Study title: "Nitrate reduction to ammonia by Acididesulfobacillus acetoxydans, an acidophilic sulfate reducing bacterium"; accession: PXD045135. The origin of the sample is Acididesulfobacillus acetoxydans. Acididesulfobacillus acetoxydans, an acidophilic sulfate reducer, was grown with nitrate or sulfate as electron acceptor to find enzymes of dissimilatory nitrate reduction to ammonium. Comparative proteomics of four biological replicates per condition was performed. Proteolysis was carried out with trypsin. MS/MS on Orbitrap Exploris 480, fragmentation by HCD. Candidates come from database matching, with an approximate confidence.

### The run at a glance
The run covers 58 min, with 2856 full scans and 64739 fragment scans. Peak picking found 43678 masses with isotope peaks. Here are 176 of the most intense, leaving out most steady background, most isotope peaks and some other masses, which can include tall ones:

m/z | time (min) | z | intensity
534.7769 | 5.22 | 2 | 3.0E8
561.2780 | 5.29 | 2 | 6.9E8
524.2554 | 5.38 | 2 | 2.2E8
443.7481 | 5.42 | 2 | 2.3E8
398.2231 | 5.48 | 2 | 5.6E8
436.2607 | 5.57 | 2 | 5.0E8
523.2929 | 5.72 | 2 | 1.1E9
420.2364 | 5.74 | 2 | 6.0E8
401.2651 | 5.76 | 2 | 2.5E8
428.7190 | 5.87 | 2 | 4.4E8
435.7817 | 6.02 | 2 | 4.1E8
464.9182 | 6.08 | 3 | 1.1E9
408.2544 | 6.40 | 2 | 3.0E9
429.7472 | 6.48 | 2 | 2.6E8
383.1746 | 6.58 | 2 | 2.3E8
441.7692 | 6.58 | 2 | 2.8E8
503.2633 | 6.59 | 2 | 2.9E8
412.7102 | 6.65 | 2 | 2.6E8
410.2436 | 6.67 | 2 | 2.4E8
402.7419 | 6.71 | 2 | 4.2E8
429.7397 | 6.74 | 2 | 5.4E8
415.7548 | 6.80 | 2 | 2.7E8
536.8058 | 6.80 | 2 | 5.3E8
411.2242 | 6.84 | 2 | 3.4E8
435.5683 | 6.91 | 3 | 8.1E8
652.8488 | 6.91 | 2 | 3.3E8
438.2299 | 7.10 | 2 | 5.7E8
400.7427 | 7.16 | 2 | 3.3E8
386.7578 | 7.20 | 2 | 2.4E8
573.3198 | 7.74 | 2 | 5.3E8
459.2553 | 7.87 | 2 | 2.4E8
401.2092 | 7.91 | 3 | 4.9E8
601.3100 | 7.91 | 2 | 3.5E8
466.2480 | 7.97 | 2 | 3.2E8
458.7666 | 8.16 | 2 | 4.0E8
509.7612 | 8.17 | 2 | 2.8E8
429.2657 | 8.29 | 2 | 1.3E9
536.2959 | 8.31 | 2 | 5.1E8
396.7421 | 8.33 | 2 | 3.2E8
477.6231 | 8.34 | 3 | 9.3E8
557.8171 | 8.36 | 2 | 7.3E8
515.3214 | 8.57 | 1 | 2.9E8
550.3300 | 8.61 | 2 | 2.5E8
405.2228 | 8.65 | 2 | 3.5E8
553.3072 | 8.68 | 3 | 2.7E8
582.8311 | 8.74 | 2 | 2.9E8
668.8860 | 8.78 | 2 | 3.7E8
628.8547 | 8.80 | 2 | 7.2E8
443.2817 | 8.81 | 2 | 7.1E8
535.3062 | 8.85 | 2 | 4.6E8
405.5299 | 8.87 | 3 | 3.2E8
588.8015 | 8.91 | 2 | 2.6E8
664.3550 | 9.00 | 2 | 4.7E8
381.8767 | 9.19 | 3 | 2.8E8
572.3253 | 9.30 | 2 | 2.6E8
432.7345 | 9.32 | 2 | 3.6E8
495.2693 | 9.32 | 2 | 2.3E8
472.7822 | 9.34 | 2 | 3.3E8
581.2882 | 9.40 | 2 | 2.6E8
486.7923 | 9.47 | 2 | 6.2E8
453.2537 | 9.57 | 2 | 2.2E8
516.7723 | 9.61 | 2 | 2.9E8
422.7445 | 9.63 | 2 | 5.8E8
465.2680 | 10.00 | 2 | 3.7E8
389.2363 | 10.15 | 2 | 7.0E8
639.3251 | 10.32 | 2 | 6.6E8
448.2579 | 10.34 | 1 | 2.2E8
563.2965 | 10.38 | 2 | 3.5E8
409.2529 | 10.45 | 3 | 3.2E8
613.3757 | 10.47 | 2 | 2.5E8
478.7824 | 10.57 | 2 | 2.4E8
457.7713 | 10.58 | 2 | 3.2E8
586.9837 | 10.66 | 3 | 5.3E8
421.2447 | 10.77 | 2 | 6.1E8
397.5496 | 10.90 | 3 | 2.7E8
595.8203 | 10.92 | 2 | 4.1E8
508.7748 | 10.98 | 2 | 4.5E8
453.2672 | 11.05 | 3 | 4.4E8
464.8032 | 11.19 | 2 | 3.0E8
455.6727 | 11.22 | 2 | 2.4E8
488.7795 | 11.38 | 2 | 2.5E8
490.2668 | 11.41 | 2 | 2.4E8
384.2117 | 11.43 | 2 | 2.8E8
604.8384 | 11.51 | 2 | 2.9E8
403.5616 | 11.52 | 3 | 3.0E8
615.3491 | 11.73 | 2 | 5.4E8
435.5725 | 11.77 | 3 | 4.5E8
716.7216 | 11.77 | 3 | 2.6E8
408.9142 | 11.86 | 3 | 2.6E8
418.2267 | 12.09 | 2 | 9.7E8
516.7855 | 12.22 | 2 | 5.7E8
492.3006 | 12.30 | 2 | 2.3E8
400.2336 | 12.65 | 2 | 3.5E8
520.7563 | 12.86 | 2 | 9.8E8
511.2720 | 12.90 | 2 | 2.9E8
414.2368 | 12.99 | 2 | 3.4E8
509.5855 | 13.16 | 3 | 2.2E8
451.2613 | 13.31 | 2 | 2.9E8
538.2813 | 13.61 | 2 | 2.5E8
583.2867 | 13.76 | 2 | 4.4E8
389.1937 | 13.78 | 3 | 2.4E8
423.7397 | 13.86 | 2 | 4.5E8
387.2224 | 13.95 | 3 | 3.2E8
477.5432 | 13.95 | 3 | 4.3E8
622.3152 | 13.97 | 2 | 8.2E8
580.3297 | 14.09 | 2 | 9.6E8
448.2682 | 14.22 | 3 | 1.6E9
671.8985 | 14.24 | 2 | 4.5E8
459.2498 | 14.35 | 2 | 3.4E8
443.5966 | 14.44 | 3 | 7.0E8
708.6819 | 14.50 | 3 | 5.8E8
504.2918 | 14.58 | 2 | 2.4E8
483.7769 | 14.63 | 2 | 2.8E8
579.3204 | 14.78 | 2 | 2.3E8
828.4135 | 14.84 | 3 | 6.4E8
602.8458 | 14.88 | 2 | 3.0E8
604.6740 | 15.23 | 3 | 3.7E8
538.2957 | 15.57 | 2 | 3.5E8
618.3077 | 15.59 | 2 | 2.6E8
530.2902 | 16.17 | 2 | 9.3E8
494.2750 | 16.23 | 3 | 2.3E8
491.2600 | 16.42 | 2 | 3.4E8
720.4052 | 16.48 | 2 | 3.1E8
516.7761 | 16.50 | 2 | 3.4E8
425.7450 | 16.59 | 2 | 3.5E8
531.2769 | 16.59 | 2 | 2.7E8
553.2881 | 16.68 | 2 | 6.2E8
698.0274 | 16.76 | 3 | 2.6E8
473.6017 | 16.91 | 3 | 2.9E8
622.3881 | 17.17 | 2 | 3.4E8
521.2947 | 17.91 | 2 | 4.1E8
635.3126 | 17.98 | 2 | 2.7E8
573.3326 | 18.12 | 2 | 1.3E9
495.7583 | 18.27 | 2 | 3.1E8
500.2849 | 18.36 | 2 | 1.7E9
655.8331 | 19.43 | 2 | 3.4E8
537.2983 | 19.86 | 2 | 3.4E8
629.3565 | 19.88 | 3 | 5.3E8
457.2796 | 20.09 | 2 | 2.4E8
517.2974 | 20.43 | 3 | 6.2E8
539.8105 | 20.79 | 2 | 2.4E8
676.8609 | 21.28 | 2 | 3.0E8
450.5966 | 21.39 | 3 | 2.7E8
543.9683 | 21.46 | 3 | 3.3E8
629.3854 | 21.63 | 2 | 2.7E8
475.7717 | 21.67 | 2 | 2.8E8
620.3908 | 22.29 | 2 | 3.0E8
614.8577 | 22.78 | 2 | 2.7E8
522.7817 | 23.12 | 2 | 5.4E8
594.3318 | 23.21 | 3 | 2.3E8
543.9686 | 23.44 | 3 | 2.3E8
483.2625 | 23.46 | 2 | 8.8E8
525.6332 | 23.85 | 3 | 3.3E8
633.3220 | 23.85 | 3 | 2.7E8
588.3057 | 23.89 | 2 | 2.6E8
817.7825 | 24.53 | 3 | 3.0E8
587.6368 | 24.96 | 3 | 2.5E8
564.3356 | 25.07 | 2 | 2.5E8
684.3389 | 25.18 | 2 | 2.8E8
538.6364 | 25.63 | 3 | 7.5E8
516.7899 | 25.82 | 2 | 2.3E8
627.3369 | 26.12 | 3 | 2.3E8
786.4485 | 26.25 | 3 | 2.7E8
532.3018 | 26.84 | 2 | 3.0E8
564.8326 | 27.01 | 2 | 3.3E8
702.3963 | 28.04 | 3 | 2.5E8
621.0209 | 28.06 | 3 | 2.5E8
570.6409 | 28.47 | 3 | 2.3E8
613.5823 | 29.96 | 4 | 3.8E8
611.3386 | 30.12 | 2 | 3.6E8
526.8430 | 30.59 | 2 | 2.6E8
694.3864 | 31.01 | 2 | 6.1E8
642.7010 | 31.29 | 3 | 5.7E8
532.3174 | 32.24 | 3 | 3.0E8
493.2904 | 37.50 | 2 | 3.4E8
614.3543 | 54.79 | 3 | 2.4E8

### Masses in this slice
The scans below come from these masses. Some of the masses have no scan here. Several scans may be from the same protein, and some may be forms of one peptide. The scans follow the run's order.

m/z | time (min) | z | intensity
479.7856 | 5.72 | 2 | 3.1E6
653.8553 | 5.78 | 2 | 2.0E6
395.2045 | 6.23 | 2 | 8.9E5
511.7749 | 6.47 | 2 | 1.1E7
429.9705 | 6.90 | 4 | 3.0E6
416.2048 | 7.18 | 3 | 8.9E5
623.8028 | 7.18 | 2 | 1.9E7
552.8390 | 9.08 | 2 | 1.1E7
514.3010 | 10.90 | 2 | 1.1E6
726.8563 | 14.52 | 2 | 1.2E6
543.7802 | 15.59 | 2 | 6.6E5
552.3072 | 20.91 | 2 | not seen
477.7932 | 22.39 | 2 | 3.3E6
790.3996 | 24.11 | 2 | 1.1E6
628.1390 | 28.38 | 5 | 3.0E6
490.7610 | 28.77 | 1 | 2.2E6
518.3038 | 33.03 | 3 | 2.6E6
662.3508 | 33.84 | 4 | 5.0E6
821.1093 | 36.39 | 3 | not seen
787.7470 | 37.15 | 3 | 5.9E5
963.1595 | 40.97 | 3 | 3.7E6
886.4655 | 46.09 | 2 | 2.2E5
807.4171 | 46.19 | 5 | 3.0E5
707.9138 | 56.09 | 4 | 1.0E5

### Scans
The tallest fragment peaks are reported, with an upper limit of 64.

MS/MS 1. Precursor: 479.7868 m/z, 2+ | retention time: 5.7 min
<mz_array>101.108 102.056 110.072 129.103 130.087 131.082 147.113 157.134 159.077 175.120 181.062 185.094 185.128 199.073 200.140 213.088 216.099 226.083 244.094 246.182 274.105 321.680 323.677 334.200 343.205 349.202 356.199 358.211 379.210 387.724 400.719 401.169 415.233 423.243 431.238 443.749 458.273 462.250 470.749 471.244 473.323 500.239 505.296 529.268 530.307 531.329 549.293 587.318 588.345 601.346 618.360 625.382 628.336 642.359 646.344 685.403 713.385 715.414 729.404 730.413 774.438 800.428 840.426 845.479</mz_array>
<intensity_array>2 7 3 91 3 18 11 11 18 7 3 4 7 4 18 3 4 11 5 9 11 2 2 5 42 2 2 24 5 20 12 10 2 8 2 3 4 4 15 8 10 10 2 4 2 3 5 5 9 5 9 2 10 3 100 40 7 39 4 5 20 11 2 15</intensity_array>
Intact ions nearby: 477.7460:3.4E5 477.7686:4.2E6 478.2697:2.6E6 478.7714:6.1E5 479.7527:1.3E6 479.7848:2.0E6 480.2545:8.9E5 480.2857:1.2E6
Shortlist:
* IAKPSSEVK, probability 0.99
From: RQC P-site tRNA stabilizing factor (rqcP, A0A8S0WVV9)
Ion assignments: 646.344 [y6]; 129.103 [y1-H2O]; 387.724 [y7²⁺]; 774.438 [y7]; 845.479 [y8]; 157.134 [a2]; 147.113 [y1]; 628.336 [y6-H2O]; 401.169 [int PSSE]; 500.239 [int PSSEV]; 246.182 [y2]; 423.243 [y8²⁺]; 713.385 [b7]; 185.128 [b2]; 102.056 [Imm-E]; 549.293 [y5]; 379.210 [y7-NH3²⁺]; 130.087 [y1-NH3]; 323.677 [y6²⁺]; 101.108 [Imm-K]

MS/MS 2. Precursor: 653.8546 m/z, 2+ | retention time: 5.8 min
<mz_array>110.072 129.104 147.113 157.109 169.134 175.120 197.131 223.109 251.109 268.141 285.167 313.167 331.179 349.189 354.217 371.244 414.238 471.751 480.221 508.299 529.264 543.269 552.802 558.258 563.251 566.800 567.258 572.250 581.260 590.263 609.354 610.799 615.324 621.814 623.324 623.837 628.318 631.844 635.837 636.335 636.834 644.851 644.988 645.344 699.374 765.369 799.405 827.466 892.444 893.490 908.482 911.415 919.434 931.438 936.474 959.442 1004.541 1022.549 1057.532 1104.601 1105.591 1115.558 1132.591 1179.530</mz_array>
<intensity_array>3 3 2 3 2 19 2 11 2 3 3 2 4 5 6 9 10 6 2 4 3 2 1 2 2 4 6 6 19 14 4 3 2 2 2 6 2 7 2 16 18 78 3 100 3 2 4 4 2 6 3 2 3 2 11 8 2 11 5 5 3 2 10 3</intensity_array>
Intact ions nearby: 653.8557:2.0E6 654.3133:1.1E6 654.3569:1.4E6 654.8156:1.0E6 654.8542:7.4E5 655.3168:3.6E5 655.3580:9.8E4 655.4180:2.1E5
Shortlist:
* QREGNITHPVR, probability 0.99
From: Uncharacterized protein (DEACI_2468, A0A8S0W8F2)
Ion assignments: 645.344 [prec-NH3²⁺]; 644.851 [prec-H2O²⁺]; 175.120 [y1]; 936.474 [b8]; 1022.549 [y9]; 1132.591 [b10]; 371.244 [y3]; 354.217 [y3-NH3]; 567.258 [b5-H2O]; 893.490 [y8]; 1104.601 [a10]; 566.800 [b10²⁺]; 508.299 [y4]; 609.354 [y5]; 799.405 [b7]; 268.141 [b2-NH3]; 285.167 [b2]; 110.072 [Imm-H]; 919.434 [b8-NH3]; 157.109 [y1-H2O]; 1004.541 [y9-H2O]; 197.131 [int PV]; 1115.558 [b10-NH3]; 169.134 [int PV-CO]

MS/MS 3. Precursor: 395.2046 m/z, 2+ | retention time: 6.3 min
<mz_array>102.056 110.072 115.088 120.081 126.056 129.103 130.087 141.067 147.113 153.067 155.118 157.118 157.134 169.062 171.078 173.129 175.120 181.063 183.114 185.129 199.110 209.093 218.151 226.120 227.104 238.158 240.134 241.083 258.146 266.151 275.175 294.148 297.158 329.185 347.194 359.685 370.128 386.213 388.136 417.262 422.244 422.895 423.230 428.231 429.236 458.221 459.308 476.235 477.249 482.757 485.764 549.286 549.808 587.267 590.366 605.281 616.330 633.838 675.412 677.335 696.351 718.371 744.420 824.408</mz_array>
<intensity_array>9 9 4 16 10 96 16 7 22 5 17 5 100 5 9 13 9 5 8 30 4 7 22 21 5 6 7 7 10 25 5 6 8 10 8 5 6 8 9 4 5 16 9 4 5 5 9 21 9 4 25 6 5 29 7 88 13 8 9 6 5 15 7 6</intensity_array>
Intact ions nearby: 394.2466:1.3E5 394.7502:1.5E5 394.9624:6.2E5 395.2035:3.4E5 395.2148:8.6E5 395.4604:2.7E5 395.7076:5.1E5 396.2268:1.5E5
Shortlist:
* ALEEEAK, probability 0.98
From: Rpn family recombination-promoting nuclease/putative transposase (DEACI_0246, A0A8S0X2Z1)
Ion assignments: 157.134 [a2]; 129.103 [y1-H2O]; 605.281 [y5]; 185.129 [b2]; 587.267 [y5-H2O]; 218.151 [y2]; 147.113 [y1]; 476.235 [y4]; 130.087 [y1-NH3]; 718.371 [y6]; 329.185 [y3-H2O]; 102.056 [Imm-E]; 388.136 [int EEE]; 347.194 [y3]; 370.128 [int EEE-H2O]; 359.685 [y6²⁺]

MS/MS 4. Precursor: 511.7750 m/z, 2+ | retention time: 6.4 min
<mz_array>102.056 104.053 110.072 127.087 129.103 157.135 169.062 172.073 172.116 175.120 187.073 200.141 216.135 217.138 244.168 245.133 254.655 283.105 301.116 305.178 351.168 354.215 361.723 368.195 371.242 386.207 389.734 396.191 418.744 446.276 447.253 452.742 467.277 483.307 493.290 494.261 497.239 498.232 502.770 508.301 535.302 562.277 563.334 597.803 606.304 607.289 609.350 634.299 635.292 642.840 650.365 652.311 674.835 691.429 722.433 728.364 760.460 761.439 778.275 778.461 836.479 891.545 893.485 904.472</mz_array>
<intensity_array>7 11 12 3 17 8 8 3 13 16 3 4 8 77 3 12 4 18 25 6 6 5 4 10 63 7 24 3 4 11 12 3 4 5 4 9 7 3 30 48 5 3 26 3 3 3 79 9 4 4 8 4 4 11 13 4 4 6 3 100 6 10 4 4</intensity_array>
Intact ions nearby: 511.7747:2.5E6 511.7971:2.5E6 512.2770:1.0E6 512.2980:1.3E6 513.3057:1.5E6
Compared with scan 2, the neutral mass is about 284.16 Da lighter. Recurring here: that scan's y1, y3, y4 and y5. Shifted by that mass: scan 2's b8 to 652.311 (b6 here).
Shortlist:
* EGNITHPVR, probability 0.99
From: Uncharacterized protein (DEACI_2468, A0A8S0W8F2)
Ion assignments: 609.350 [y5]; 371.242 [y3]; 508.301 [y4]; 502.770 [prec-H2O²⁺]; 301.116 [b3]; 283.105 [b3-H2O]; 175.120 [y1]; 722.433 [y6]; 447.253 [y8²⁺]; 110.072 [Imm-H]; 634.299 [b6-H2O]; 169.062 [b2-H2O]; 102.056 [a1]; 386.207 [int GNIT]; 497.239 [b5-H2O]; 305.178 [y5²⁺]; 836.479 [y7]; 354.215 [y3-NH3]; 254.655 [y4²⁺]; 361.723 [y6²⁺]; 652.311 [b6]; 418.744 [y7²⁺]; 187.073 [b2]; 172.073 [int GN]; 396.191 [b4-H2O]

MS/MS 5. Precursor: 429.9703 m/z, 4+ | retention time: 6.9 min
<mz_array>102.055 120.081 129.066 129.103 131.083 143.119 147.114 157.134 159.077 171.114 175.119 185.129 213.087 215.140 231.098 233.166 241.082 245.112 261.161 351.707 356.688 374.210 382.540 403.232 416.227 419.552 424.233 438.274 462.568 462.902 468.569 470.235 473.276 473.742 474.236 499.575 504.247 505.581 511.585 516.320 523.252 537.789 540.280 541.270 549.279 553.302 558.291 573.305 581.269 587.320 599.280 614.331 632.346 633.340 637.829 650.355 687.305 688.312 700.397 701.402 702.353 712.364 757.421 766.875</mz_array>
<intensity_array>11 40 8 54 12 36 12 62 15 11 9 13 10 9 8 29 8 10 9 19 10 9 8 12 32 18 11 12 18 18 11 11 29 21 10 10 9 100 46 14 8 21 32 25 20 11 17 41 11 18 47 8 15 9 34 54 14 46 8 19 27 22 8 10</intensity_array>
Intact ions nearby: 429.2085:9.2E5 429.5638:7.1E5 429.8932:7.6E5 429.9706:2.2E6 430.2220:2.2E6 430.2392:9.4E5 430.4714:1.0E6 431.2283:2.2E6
Shortlist:
* ALEEEAKDEGRKEGR, probability 0.99
From: Rpn family recombination-promoting nuclease/putative transposase (DEACI_0246, A0A8S0X2Z1)
Ion assignments: 157.134 [a2]; 511.585 [y13³⁺]; 573.305 [y10²⁺]; 637.829 [y11²⁺]; 416.227 [y7²⁺]; 702.353 [y12²⁺]; 473.742 [y8²⁺]; 537.789 [y9²⁺]; 549.279 [y14³⁺]; 351.707 [y6²⁺]; 185.129 [b2]; 468.569 [y12³⁺]; 102.055 [Imm-E]; 766.875 [y13²⁺]; 175.119 [y1]; 382.540 [y10³⁺]
Another precursor seems to contribute: TGLNPQTK [z=2] - 147.114 [y1]; 159.077 [b2]; 473.276 [y4]; 587.320 [y5]; 712.364 [b7]; 757.421 [y7]

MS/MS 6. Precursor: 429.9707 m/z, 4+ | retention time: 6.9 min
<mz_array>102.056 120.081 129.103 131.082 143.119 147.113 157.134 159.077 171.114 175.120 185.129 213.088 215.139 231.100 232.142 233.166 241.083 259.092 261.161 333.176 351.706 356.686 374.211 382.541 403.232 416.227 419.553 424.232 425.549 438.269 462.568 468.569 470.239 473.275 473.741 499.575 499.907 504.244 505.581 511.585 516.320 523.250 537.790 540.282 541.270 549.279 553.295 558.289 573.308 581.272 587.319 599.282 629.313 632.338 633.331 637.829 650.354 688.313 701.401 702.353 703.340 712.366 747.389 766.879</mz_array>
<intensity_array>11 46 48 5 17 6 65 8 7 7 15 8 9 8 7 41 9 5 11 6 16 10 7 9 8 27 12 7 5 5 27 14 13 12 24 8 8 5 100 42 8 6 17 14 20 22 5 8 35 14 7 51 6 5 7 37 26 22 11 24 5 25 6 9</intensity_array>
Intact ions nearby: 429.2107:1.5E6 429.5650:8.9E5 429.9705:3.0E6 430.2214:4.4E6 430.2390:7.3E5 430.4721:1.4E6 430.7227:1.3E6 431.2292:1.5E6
The same precursor as scan 5 and at about the same time. The peaks in common include that scan's y10²⁺, y10³⁺, y11²⁺, y12²⁺, y12³⁺, y13²⁺, y13³⁺ and y14³⁺.
Shortlist:
* ALEEEAKDEGRKEGR, probability 0.99
From: Rpn family recombination-promoting nuclease/putative transposase (DEACI_0246, A0A8S0X2Z1)
Ion assignments: 157.134 [a2]; 511.585 [y13³⁺]; 637.829 [y11²⁺]; 573.308 [y10²⁺]; 416.227 [y7²⁺]; 473.741 [y8²⁺]; 702.353 [y12²⁺]; 549.279 [y14³⁺]; 537.790 [y9²⁺]; 351.706 [y6²⁺]; 185.129 [b2]; 468.569 [y12³⁺]; 102.056 [Imm-E]; 382.541 [y10³⁺]; 766.879 [y13²⁺]; 232.142 [y2]; 175.120 [y1]; 629.313 [y11-NH3²⁺]

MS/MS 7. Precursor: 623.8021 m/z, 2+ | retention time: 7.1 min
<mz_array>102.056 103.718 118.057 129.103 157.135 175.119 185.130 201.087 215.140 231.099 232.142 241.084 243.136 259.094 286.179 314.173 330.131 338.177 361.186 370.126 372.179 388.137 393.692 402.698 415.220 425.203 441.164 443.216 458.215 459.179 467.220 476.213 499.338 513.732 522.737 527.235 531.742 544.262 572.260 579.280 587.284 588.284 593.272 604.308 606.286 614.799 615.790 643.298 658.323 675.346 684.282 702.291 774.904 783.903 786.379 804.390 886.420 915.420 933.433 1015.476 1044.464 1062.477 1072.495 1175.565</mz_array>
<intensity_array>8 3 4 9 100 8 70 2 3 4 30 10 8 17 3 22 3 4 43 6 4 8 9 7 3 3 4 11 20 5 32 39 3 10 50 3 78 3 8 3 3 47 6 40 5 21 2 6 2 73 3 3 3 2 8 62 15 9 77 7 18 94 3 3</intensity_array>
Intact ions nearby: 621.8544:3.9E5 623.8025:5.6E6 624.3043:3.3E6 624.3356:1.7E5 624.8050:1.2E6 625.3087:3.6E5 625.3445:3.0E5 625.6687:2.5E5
Relative to scan 3, this peptide measures about 457.19 Da heavier. Shared peaks include that scan's b2. Moved by the same mass: scan 3's y1 to 604.308 (y5 here), y2 to 675.346 (y6 here), y3 to 804.390 (y7 here), y4 to 933.433 (y8 here), y5 to 1062.477 (y9 here).
Shortlist:
* ALEEEAKDEGR, probability 0.99
From: Rpn family recombination-promoting nuclease/putative transposase (DEACI_0246, A0A8S0X2Z1)
Ion assignments: 157.135 [a2]; 1062.477 [y9]; 531.742 [y9²⁺]; 933.433 [y8]; 675.346 [y6]; 185.130 [b2]; 804.390 [y7]; 522.737 [y9-H2O²⁺]; 588.284 [y10²⁺]; 361.186 [y3]; 604.308 [y5]; 476.213 [y4]; 467.220 [y8²⁺]; 232.142 [y2]; 314.173 [b3]; 614.799 [prec-H2O²⁺]; 458.215 [y8-H2O²⁺]; 1044.464 [y9-H2O]; 259.094 [int EE]; 886.420 [b8]; 443.216 [b4]; 241.084 [int EE-H2O]; 915.420 [y8-H2O]; 393.692 [y7-H2O²⁺]; 102.056 [Imm-E]; 243.136 [int LE]; 388.137 [int EEE]; 572.260 [b5]; 175.119 [y1]; 786.379 [y7-H2O]; 402.698 [y7²⁺]; 643.298 [b6]; 370.126 [int EEE-H2O]; 338.177 [y6²⁺]; 372.179 [int LEE]; 231.099 [int EE-CO]; 544.262 [a5]; 330.131 [int EEA]; 579.280 [y10-H2O²⁺]; 415.220 [a4]; 215.140 [int LE-CO]; 286.179 [a3]; 1072.495 [b10]; 1175.565 [y10]; 425.203 [b4-H2O]; 587.284 [y5-NH3]; 658.323 [y6-NH3]; 201.087 [int EA]

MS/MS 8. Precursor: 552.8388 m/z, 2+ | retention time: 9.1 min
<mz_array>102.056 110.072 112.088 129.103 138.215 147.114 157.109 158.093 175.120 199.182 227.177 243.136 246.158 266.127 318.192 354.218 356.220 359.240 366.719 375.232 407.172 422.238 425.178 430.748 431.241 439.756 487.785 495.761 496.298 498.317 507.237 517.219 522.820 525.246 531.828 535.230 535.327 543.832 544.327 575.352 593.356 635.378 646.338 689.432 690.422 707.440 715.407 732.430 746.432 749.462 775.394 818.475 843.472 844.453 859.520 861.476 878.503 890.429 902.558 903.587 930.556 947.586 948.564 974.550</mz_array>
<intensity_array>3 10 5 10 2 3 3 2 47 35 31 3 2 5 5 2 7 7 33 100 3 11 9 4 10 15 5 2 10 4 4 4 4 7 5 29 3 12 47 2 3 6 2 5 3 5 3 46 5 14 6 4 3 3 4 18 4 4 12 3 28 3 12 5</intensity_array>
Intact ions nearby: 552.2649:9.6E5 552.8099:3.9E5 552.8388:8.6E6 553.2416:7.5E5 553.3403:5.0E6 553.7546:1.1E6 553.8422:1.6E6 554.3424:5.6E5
Shortlist:
* LLEPHRLAR, probability 0.99
From: Arginine--tRNA ligase (argS, A0A8S0W6D8)
Ion assignments: 375.232 [y6²⁺]; 544.327 [prec-NH3²⁺]; 175.120 [y1]; 732.430 [y6-NH3]; 199.182 [a2]; 366.719 [y6-NH3²⁺]; 227.177 [b2]; 930.556 [b8]; 861.476 [y7-NH3]; 439.756 [y7²⁺]; 749.462 [y6]; 902.558 [a8]; 543.832 [prec-H2O²⁺]; 496.298 [y8²⁺]; 431.241 [y7-NH3²⁺]; 110.072 [Imm-H]; 356.220 [b3]; 359.240 [y3]; 635.378 [y5-NH3]; 487.785 [y8-NH3²⁺]; 112.088 [Imm-R-NH3]; 974.550 [y8-NH3]; 746.432 [b6]; 318.192 [y5-NH3²⁺]; 878.503 [y7]; 859.520 [b7]; 430.748 [y7-H2O²⁺]; 498.317 [y4-NH3]; 243.136 [int LE]; 157.109 [y1-H2O]; 102.056 [Imm-E]; 158.093 [y1-NH3]; 246.158 [y2]

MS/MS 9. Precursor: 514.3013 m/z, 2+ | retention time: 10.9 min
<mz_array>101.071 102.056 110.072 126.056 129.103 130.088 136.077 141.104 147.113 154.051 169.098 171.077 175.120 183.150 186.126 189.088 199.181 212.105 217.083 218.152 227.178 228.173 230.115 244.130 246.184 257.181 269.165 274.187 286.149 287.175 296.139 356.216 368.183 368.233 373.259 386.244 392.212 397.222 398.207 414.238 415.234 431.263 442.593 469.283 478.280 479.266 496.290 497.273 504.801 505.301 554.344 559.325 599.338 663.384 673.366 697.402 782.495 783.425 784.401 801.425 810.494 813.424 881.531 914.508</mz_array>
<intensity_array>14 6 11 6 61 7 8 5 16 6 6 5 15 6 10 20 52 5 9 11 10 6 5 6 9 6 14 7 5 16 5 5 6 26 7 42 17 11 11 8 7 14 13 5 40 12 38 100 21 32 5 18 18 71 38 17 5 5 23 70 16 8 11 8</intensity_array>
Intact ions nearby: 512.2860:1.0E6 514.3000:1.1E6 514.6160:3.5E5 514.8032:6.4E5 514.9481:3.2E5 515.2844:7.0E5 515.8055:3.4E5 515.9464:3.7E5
Shortlist:
* LIQNGEVVR, probability 0.99
From: Arginine--tRNA ligase (argS, A0A8S0W6D8)
Ion assignments: 801.425 [y7]; 199.181 [a2]; 673.366 [y6]; 505.301 [prec-H2O²⁺]; 784.401 [y7-NH3]; 559.325 [y5]; 392.212 [y7-H2O²⁺]; 175.120 [y1]; 101.071 [Imm-Q]; 227.178 [b2]; 914.508 [y8]; 274.187 [y2]; 373.259 [y3]; 102.056 [Imm-E]; 783.425 [y7-H2O]; 469.283 [b4]

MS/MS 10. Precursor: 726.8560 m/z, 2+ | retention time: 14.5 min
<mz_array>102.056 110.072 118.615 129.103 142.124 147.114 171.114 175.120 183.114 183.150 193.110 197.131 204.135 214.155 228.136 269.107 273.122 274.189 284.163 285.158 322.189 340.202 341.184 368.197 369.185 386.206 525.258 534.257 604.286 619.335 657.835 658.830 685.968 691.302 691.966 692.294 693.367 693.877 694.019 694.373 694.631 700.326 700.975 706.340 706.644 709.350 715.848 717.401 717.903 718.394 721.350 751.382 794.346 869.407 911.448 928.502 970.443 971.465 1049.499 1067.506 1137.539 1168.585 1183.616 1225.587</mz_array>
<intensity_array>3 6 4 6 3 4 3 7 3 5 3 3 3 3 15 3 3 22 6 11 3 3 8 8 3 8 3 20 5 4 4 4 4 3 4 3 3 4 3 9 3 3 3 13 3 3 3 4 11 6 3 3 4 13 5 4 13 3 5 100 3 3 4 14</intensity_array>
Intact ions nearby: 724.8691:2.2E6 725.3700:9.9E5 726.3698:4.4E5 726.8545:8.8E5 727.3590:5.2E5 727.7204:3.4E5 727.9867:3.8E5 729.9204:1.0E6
Shortlist:
* LNGTPTYTTDDVR, probability 0.99
From: Antitoxin (DEACI_2872, A0A8S0W8Y7)
Ion assignments: 1067.506 [y9]; 274.189 [y2]; 534.257 [y9²⁺]; 228.136 [b2]; 1225.587 [y11]; 970.443 [y8]; 706.340 [y6]; 869.407 [y7]; 285.158 [b3]; 386.206 [b4]; 368.197 [b4-H2O]; 175.120 [y1]; 1049.499 [y9-H2O]; 604.286 [y11-H2O²⁺]; 273.122 [int NGT]; 525.258 [y9-H2O²⁺]

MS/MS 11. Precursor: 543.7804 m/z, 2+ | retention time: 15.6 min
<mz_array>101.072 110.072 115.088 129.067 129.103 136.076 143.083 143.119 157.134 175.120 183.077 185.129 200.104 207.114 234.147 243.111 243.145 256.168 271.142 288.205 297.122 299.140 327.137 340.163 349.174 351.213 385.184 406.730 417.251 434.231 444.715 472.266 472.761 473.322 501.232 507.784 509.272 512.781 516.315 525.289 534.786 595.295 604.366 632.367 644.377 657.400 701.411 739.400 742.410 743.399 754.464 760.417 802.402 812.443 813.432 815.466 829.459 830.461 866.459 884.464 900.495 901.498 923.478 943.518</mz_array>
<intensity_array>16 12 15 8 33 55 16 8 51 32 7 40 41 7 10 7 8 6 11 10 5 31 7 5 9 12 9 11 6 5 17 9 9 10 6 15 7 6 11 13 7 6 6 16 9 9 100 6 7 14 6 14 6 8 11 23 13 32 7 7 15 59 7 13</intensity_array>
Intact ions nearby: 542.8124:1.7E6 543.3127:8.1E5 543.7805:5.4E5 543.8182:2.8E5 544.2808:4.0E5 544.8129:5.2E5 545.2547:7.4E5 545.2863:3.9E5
Shortlist:
* YYQALVDSK, probability 0.99
From: Oligoendopeptidase F (DEACI_1068, A0A8S0Y288)
Ion assignments: 136.076 [Imm-Y]; 129.103 [y1-H2O]; 299.140 [a2]; 101.072 [Imm-Q]; 632.367 [y6]; 760.417 [y7]; 743.399 [y7-NH3]; 234.147 [y2]; 349.174 [y3]; 742.410 [y7-H2O]; 327.137 [b2]
Another precursor seems to contribute: ALAQGQVELR [z=2] - 175.120 [y1]; 185.129 [b2]; 256.168 [b3]; 288.205 [y2]; 417.251 [y3]; 516.315 [y4]; 644.377 [y5]; 829.459 [y7]; 900.495 [y8]

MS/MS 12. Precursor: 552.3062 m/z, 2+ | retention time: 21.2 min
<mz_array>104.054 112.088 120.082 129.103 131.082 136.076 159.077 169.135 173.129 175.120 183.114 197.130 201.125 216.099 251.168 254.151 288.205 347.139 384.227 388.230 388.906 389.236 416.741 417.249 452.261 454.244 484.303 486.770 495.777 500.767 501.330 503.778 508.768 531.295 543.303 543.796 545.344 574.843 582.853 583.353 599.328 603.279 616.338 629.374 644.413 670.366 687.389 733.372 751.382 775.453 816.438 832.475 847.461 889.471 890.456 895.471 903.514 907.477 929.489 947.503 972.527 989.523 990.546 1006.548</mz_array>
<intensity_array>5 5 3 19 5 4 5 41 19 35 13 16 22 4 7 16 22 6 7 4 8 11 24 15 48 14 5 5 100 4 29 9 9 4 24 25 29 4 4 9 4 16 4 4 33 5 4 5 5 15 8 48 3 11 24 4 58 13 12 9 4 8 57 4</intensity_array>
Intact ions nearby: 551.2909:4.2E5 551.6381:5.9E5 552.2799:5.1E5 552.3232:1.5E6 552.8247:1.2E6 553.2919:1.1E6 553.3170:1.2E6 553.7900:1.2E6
Shortlist:
* PVGYADGLRR, probability 0.99
From: Alanine racemase (DEACI_1339, A0A8S0XB27)
Ion assignments: 169.135 [a2]; 175.120 [y1]; 501.330 [y4]; 543.796 [prec-NH3²⁺]; 543.303 [prec-H2O²⁺]; 890.456 [y8-NH3]; 254.151 [b3]; 197.130 [b2]; 603.279 [b6]; 454.244 [y8²⁺]; 907.477 [y8]; 929.489 [b9]; 889.471 [y8-H2O]; 503.778 [y9²⁺]; 989.523 [y9-NH3]; 670.366 [y6-NH3]; 112.088 [Imm-R-NH3]; 484.303 [y4-NH3]; 687.389 [y6]; 136.076 [Imm-Y]; 599.328 [y5-NH3]; 1006.548 [y9]

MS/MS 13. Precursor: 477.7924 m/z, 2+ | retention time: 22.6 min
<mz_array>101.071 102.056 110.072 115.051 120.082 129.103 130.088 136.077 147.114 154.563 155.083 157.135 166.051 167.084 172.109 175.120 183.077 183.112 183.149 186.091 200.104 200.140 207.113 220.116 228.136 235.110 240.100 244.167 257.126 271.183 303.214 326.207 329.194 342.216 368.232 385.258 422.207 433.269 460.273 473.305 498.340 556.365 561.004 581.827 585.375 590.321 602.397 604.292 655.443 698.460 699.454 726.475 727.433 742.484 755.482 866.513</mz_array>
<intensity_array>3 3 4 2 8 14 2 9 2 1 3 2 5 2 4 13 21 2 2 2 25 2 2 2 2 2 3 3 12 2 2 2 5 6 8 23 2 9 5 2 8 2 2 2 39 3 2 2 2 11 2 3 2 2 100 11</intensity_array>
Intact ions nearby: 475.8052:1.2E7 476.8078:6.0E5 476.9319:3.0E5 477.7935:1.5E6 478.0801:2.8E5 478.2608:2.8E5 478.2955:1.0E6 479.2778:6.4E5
Shortlist:
* AQGLSIPLR, probability 0.99
From: Alanine racemase (DEACI_1339, A0A8S0XB27)
Ion assignments: 755.482 [y7]; 585.375 [y5]; 200.104 [b2]; 385.258 [y3]; 183.077 [b2-NH3]; 175.120 [y1]; 257.126 [b3]; 698.460 [y6]; 866.513 [y8-NH3]; 433.269 [y8-H2O²⁺]; 498.340 [y4]; 368.232 [y3-NH3]; 172.109 [a2]; 101.071 [Imm-Q]; 240.100 [b3-NH3]

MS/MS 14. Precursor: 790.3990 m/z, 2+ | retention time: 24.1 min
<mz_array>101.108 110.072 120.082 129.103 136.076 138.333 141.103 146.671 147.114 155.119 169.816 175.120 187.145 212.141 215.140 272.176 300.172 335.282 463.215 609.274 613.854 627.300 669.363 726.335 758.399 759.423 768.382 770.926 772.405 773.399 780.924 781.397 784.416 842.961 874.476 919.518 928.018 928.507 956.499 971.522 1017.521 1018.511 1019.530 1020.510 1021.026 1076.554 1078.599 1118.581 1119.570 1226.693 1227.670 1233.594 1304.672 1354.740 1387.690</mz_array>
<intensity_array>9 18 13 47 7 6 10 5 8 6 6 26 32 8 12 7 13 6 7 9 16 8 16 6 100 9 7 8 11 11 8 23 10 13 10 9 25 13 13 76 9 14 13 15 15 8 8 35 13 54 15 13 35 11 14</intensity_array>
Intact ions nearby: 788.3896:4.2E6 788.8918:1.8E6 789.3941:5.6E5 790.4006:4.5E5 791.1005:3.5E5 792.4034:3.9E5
Shortlist:
* KM[Oxidation]ADFPDEISLAAR, probability 0.99
From: Arginine--tRNA ligase (argS, A0A8S0W6D8)
Ion assignments: 758.399 [prec-CH4SO²⁺]; 971.522 [y9]; 1118.581 [y10]; 1304.672 [y12]; 175.120 [y1]; 781.397 [prec-H2O²⁺]; 1387.690 [b13-H2O]; 1233.594 [y11]; 120.082 [Imm-F]; 300.172 [y3-NH3]; 874.476 [y8]; 609.274 [b5]; 759.423 [y7]; 101.108 [a1]; 212.141 [b2-CH4SO]; 726.335 [y13²⁺]

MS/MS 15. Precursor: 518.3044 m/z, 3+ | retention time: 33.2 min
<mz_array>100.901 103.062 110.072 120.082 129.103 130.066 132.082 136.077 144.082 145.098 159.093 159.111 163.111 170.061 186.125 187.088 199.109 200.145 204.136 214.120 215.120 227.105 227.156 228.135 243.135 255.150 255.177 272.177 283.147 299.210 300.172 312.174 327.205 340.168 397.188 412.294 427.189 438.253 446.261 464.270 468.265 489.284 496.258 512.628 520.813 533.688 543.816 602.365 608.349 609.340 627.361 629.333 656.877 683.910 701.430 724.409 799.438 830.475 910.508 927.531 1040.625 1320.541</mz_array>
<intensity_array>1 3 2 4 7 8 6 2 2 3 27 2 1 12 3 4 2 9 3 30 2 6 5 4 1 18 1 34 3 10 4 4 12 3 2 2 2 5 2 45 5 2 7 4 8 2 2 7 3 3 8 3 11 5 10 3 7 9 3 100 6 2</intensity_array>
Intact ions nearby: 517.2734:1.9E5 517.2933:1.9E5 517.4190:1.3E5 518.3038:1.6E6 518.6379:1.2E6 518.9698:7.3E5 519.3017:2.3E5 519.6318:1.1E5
Shortlist:
* WLGGVIPEVLREGK, probability 0.99
From: Arginine--tRNA ligase (argS, A0A8S0W6D8)
Ion assignments: 927.531 [y8]; 464.270 [y8²⁺]; 272.177 [a2]; 214.120 [int GGV]; 159.093 [Imm-W]; 327.205 [int LGGV]; 701.430 [y6]; 830.475 [y7]; 627.361 [y12²⁺]; 520.813 [y9²⁺]; 129.103 [y1-H2O]; 602.365 [y5]; 1040.625 [y9]; 227.105 [int PE]; 683.910 [y13²⁺]; 300.172 [b2]; 228.135 [int LGG]; 512.628 [prec-NH3³⁺]; 608.349 [b6-H2O]; 186.125 [y2-H2O]; 204.136 [y2]; 910.508 [y8-NH3]; 489.284 [y4]; 199.109 [int PE-CO]

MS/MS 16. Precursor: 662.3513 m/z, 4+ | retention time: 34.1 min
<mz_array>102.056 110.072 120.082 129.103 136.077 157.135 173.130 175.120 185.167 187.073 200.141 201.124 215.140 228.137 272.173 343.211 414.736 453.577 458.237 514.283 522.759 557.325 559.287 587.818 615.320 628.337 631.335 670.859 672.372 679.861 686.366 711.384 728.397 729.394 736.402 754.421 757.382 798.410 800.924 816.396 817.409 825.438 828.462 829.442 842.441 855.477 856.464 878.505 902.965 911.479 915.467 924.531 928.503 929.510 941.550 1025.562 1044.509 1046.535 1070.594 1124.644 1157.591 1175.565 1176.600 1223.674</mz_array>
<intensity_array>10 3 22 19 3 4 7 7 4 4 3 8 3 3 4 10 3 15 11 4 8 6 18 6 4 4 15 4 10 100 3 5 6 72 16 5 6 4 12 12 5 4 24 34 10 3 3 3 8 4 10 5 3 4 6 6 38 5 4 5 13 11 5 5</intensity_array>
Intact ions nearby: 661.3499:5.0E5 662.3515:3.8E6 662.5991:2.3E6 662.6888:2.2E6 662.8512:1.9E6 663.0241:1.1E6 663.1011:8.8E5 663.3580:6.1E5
Shortlist:
* AKTQGELNFGELPSFVLEEPRER, probability 0.99
From: Arginine--tRNA ligase (argS, A0A8S0W6D8)
Ion assignments: 679.861 [y11²⁺]; 829.442 [y14²⁺]; 120.082 [Imm-F]; 736.402 [y12²⁺]; 453.577 [y11³⁺]; 631.335 [y10²⁺]; 1157.591 [y9-NH3]; 800.924 [y13²⁺]; 1175.565 [b11]; 842.441 [b8]; 102.056 [Imm-E]; 902.965 [y15²⁺]; 175.120 [y1]; 587.818 [y9²⁺]; 728.397 [b7]; 557.325 [y4]; 1046.535 [b10]; 670.859 [y11-H2O²⁺]; 929.510 [y7 M+1]; 187.073 [int GE]; 615.320 [b6]; 514.283 [y8²⁺]; 928.503 [y7]; 228.137 [int LN]; 200.141 [b2]; 686.366 [y5]

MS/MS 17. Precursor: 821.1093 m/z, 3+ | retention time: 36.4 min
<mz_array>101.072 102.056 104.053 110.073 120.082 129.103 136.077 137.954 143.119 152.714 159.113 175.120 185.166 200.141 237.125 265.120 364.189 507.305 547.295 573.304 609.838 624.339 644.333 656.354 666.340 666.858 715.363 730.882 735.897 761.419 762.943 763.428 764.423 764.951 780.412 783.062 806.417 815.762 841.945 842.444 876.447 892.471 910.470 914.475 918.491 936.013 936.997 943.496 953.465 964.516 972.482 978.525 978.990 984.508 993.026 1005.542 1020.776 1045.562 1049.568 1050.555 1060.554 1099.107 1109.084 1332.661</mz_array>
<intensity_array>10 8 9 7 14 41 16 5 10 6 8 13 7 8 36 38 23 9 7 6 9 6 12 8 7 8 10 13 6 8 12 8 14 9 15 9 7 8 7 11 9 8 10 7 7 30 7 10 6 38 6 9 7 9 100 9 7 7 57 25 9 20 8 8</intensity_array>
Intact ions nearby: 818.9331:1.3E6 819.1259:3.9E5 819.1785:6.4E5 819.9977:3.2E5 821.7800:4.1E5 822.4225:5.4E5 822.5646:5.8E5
Shortlist:
* TYVLGGPTLVQDISGATRLAGTDR, probability 0.90
From: Carboxypeptidase, regulatory domain protein (DEACI_0243, A0A8S0XUP0)
Ion assignments: 993.026 [y20²⁺]; 1049.568 [y21²⁺]; 265.120 [b2]; 964.516 [y19²⁺]; 237.125 [a2]; 936.013 [y18²⁺]; 364.189 [b3]; 1099.107 [y22²⁺]; 136.077 [Imm-Y]; 780.412 [y15²⁺]; 175.120 [y1]; 730.882 [y14²⁺]; 101.072 [Imm-Q]; 943.496 [y9-NH3]; 984.508 [y20-NH3²⁺]; 666.858 [y13²⁺]; 573.304 [b6-H2O]

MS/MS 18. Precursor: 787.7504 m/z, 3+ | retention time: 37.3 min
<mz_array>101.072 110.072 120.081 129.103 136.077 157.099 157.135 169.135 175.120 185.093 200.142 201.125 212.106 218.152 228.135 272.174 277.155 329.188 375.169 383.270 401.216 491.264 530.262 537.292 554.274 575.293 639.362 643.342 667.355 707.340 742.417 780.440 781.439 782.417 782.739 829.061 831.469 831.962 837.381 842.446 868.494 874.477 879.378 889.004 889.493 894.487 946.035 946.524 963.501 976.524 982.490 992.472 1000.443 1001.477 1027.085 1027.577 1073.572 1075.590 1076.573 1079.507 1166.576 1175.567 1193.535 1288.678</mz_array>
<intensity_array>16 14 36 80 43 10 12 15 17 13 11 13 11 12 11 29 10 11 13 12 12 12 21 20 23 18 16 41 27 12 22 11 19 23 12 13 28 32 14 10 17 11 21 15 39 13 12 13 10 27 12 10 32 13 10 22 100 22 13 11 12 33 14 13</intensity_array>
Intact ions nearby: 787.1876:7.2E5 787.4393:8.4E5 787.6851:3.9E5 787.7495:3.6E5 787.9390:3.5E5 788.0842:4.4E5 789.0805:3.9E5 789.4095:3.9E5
Relative to scan 16, the neutral mass is about 285.15 Da lighter. Recurring here: scan 16's b2, b8, b11 and y1. Shifted by that mass, divided by the ion's charge: that scan's y4 to 272.174 (y2 here), y5 to 401.216 (y3 here), y7 to 643.342 (y5 here), y11²⁺ to 537.292 (y9²⁺ here).
Shortlist:
* AKTQGELNFGELPSFVLEEPR, probability 0.99
From: Arginine--tRNA ligase (argS, A0A8S0W6D8)
Ion assignments: 1073.572 [y9]; 643.342 [y5]; 889.493 [y7]; 120.081 [Imm-F]; 1175.567 [b11]; 272.174 [y2]; 976.524 [y8]; 742.417 [y6]; 530.262 [y4]; 537.292 [y9²⁺]; 175.120 [y1]; 101.072 [Imm-Q]; 1288.678 [b12]; 401.216 [y3]; 200.142 [b2]; 842.446 [b8]
Another precursor seems to contribute: GREPNIINSLYLNPLELEEHNLKLQAK [z=4] - 218.152 [y2]; 554.274 [b5]; 667.355 [b6]; 780.440 [b7]; 894.487 [b8]

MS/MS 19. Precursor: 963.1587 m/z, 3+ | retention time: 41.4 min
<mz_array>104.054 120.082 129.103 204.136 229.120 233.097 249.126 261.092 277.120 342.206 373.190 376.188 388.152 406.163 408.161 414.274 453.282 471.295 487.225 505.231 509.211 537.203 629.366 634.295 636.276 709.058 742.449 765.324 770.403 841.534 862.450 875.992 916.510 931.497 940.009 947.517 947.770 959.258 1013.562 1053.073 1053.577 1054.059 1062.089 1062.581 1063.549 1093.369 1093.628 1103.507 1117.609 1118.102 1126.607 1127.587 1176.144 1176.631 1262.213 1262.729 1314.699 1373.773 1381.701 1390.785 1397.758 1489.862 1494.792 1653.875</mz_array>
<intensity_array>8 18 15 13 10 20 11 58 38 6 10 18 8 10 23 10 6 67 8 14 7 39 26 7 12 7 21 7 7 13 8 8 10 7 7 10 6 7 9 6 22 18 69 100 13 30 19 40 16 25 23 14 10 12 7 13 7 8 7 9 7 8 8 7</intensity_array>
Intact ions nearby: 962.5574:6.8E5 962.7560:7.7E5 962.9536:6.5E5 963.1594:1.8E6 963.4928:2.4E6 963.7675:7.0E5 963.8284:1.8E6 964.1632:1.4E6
Shortlist:
* MEFEVEPFQNFVQGNHLVIGTPGIGK, probability 0.99
From: Uncharacterized protein (DEACI_2468, A0A8S0W8F2)
Ion assignments: 1062.581 [y20²⁺ M+1]; 1062.089 [y20²⁺]; 471.295 [y5]; 261.092 [b2]; 537.203 [b4]; 277.120 [int EF]; 629.366 [y7]; 1118.102 [y21-NH3²⁺]; 408.161 [b3]; 1126.607 [y21²⁺]; 1053.577 [y20-NH3²⁺]; 742.449 [y8]; 233.097 [a2]; 120.082 [Imm-F]; 376.188 [int FEV]; 1117.609 [y21-H2O²⁺]; 129.103 [y1-H2O]; 505.231 [int EFEV]; 841.534 [y9]; 204.136 [y2]; 1262.729 [y13]; 636.276 [b5]; 249.126 [int EF-CO]; 1176.144 [y22²⁺]; 406.163 [int EFE]; 229.120 [int EV]; 373.190 [int PFQ]; 1390.785 [y14]; 1013.562 [y19²⁺]; 1373.773 [y14-NH3]; 104.054 [Imm-M]; 1489.862 [y15]; 388.152 [int EFE-H2O]; 875.992 [y17²⁺]; 509.211 [a4]; 765.324 [b6]; 931.497 [y18-NH3²⁺]; 940.009 [y18²⁺]; 1053.073 [y20-H2O²⁺]

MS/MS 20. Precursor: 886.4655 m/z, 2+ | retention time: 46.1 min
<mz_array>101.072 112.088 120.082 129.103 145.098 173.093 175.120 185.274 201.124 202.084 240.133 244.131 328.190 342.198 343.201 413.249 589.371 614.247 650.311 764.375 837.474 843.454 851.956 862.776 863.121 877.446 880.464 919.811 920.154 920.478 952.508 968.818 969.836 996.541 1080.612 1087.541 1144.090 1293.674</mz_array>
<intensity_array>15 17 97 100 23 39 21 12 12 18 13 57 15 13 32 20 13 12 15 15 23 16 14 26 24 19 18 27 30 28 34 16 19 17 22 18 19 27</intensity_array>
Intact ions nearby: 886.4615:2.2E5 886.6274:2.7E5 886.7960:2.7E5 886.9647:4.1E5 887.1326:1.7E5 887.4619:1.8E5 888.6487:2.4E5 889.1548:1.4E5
Shortlist: none found

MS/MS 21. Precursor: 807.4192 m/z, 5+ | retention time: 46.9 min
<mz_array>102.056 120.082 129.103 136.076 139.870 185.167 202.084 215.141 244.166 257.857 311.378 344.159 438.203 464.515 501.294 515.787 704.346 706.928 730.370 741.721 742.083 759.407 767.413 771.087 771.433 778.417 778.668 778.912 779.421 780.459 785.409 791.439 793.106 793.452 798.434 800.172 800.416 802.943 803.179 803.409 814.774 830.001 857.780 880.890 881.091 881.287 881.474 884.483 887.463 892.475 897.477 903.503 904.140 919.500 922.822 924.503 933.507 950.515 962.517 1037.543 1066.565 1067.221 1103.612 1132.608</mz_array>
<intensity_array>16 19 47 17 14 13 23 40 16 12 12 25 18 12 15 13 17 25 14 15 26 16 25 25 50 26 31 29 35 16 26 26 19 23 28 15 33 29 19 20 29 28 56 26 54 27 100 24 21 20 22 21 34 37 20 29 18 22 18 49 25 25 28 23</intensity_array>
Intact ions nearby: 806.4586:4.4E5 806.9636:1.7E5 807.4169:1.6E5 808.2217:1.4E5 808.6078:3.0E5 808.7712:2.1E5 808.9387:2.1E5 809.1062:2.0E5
Shortlist: no reliable match

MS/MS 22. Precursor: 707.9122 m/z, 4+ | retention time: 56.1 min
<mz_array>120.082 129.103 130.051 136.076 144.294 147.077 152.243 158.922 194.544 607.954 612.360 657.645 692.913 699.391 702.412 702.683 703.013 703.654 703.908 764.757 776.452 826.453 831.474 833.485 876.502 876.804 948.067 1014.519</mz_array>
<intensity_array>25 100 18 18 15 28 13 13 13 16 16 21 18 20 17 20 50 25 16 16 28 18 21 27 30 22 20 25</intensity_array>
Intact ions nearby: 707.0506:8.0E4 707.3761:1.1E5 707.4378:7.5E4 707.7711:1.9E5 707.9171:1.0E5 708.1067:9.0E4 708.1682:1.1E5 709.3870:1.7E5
Shortlist: unidentified

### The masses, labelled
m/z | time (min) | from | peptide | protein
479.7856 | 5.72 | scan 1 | IAKPSSEVK | rqcP
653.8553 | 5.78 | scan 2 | QREGNITHPVR | Uncharacterized protein (A0A8S0W8F2)
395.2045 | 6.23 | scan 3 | ALEEEAK | Rpn family recombination-promoting nuclease/putative transposase (A0A8S0X2Z1)
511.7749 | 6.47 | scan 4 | EGNITHPVR | Uncharacterized protein (A0A8S0W8F2)
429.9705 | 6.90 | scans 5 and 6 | ALEEEAKDEGRKEGR | Rpn family recombination-promoting nuclease/putative transposase (A0A8S0X2Z1)
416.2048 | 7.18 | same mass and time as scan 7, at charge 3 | ALEEEAKDEGR | Rpn family recombination-promoting nuclease/putative transposase (A0A8S0X2Z1)
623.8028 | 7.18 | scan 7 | ALEEEAKDEGR | Rpn family recombination-promoting nuclease/putative transposase (A0A8S0X2Z1)
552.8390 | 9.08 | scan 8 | LLEPHRLAR | argS
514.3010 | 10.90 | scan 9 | LIQNGEVVR | argS
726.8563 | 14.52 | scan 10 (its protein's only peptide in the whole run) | LNGTPTYTTDDVR | Antitoxin (A0A8S0W8Y7) (rests on one peptide)
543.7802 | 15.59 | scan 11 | YYQALVDSK | Oligoendopeptidase F (A0A8S0Y288)
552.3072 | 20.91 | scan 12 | PVGYADGLRR | Alanine racemase (A0A8S0XB27)
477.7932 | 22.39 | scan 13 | AQGLSIPLR | Alanine racemase (A0A8S0XB27)
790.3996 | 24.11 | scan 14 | KM[Oxidation]ADFPDEISLAAR | argS
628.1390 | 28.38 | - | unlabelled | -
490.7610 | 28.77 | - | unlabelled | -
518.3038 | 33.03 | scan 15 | WLGGVIPEVLREGK | argS
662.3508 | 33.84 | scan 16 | AKTQGELNFGELPSFVLEEPRER | argS
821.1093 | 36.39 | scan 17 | TYVLGGPTLVQDISGATRLAGTDR | Carboxypeptidase, regulatory domain protein (A0A8S0XUP0)
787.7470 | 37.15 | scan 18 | AKTQGELNFGELPSFVLEEPR | argS
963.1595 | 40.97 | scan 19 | MEFEVEPFQNFVQGNHLVIGTPGIGK | Uncharacterized protein (A0A8S0W8F2)
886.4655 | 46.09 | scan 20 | unlabelled | -
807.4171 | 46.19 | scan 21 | unlabelled | -
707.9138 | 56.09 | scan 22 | unlabelled | -

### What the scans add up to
- Scans 2, 4 and 19: 3 peptides of Uncharacterized protein (DEACI_2468, A0A8S0W8F2). These scans cover residues 1-26 and 110-120 of its 239 residues.
- Scans 3, 5, 6 and 7: 3 peptides of Rpn family recombination-promoting nuclease/putative transposase (DEACI_0246, A0A8S0X2Z1). These scans cover residues 226-240 of its 277 residues.
- Scans 8, 9, 14, 15, 16 and 18: 6 peptides of Arginine--tRNA ligase (argS, A0A8S0W6D8). These scans cover residues 22-44, 102-115, 377-385 and 484-506 of its 561 residues.
- Scans 12 and 13: 2 peptides of Alanine racemase (DEACI_1339, A0A8S0XB27). These scans cover residues 190-198 and 278-287 of its 371 residues.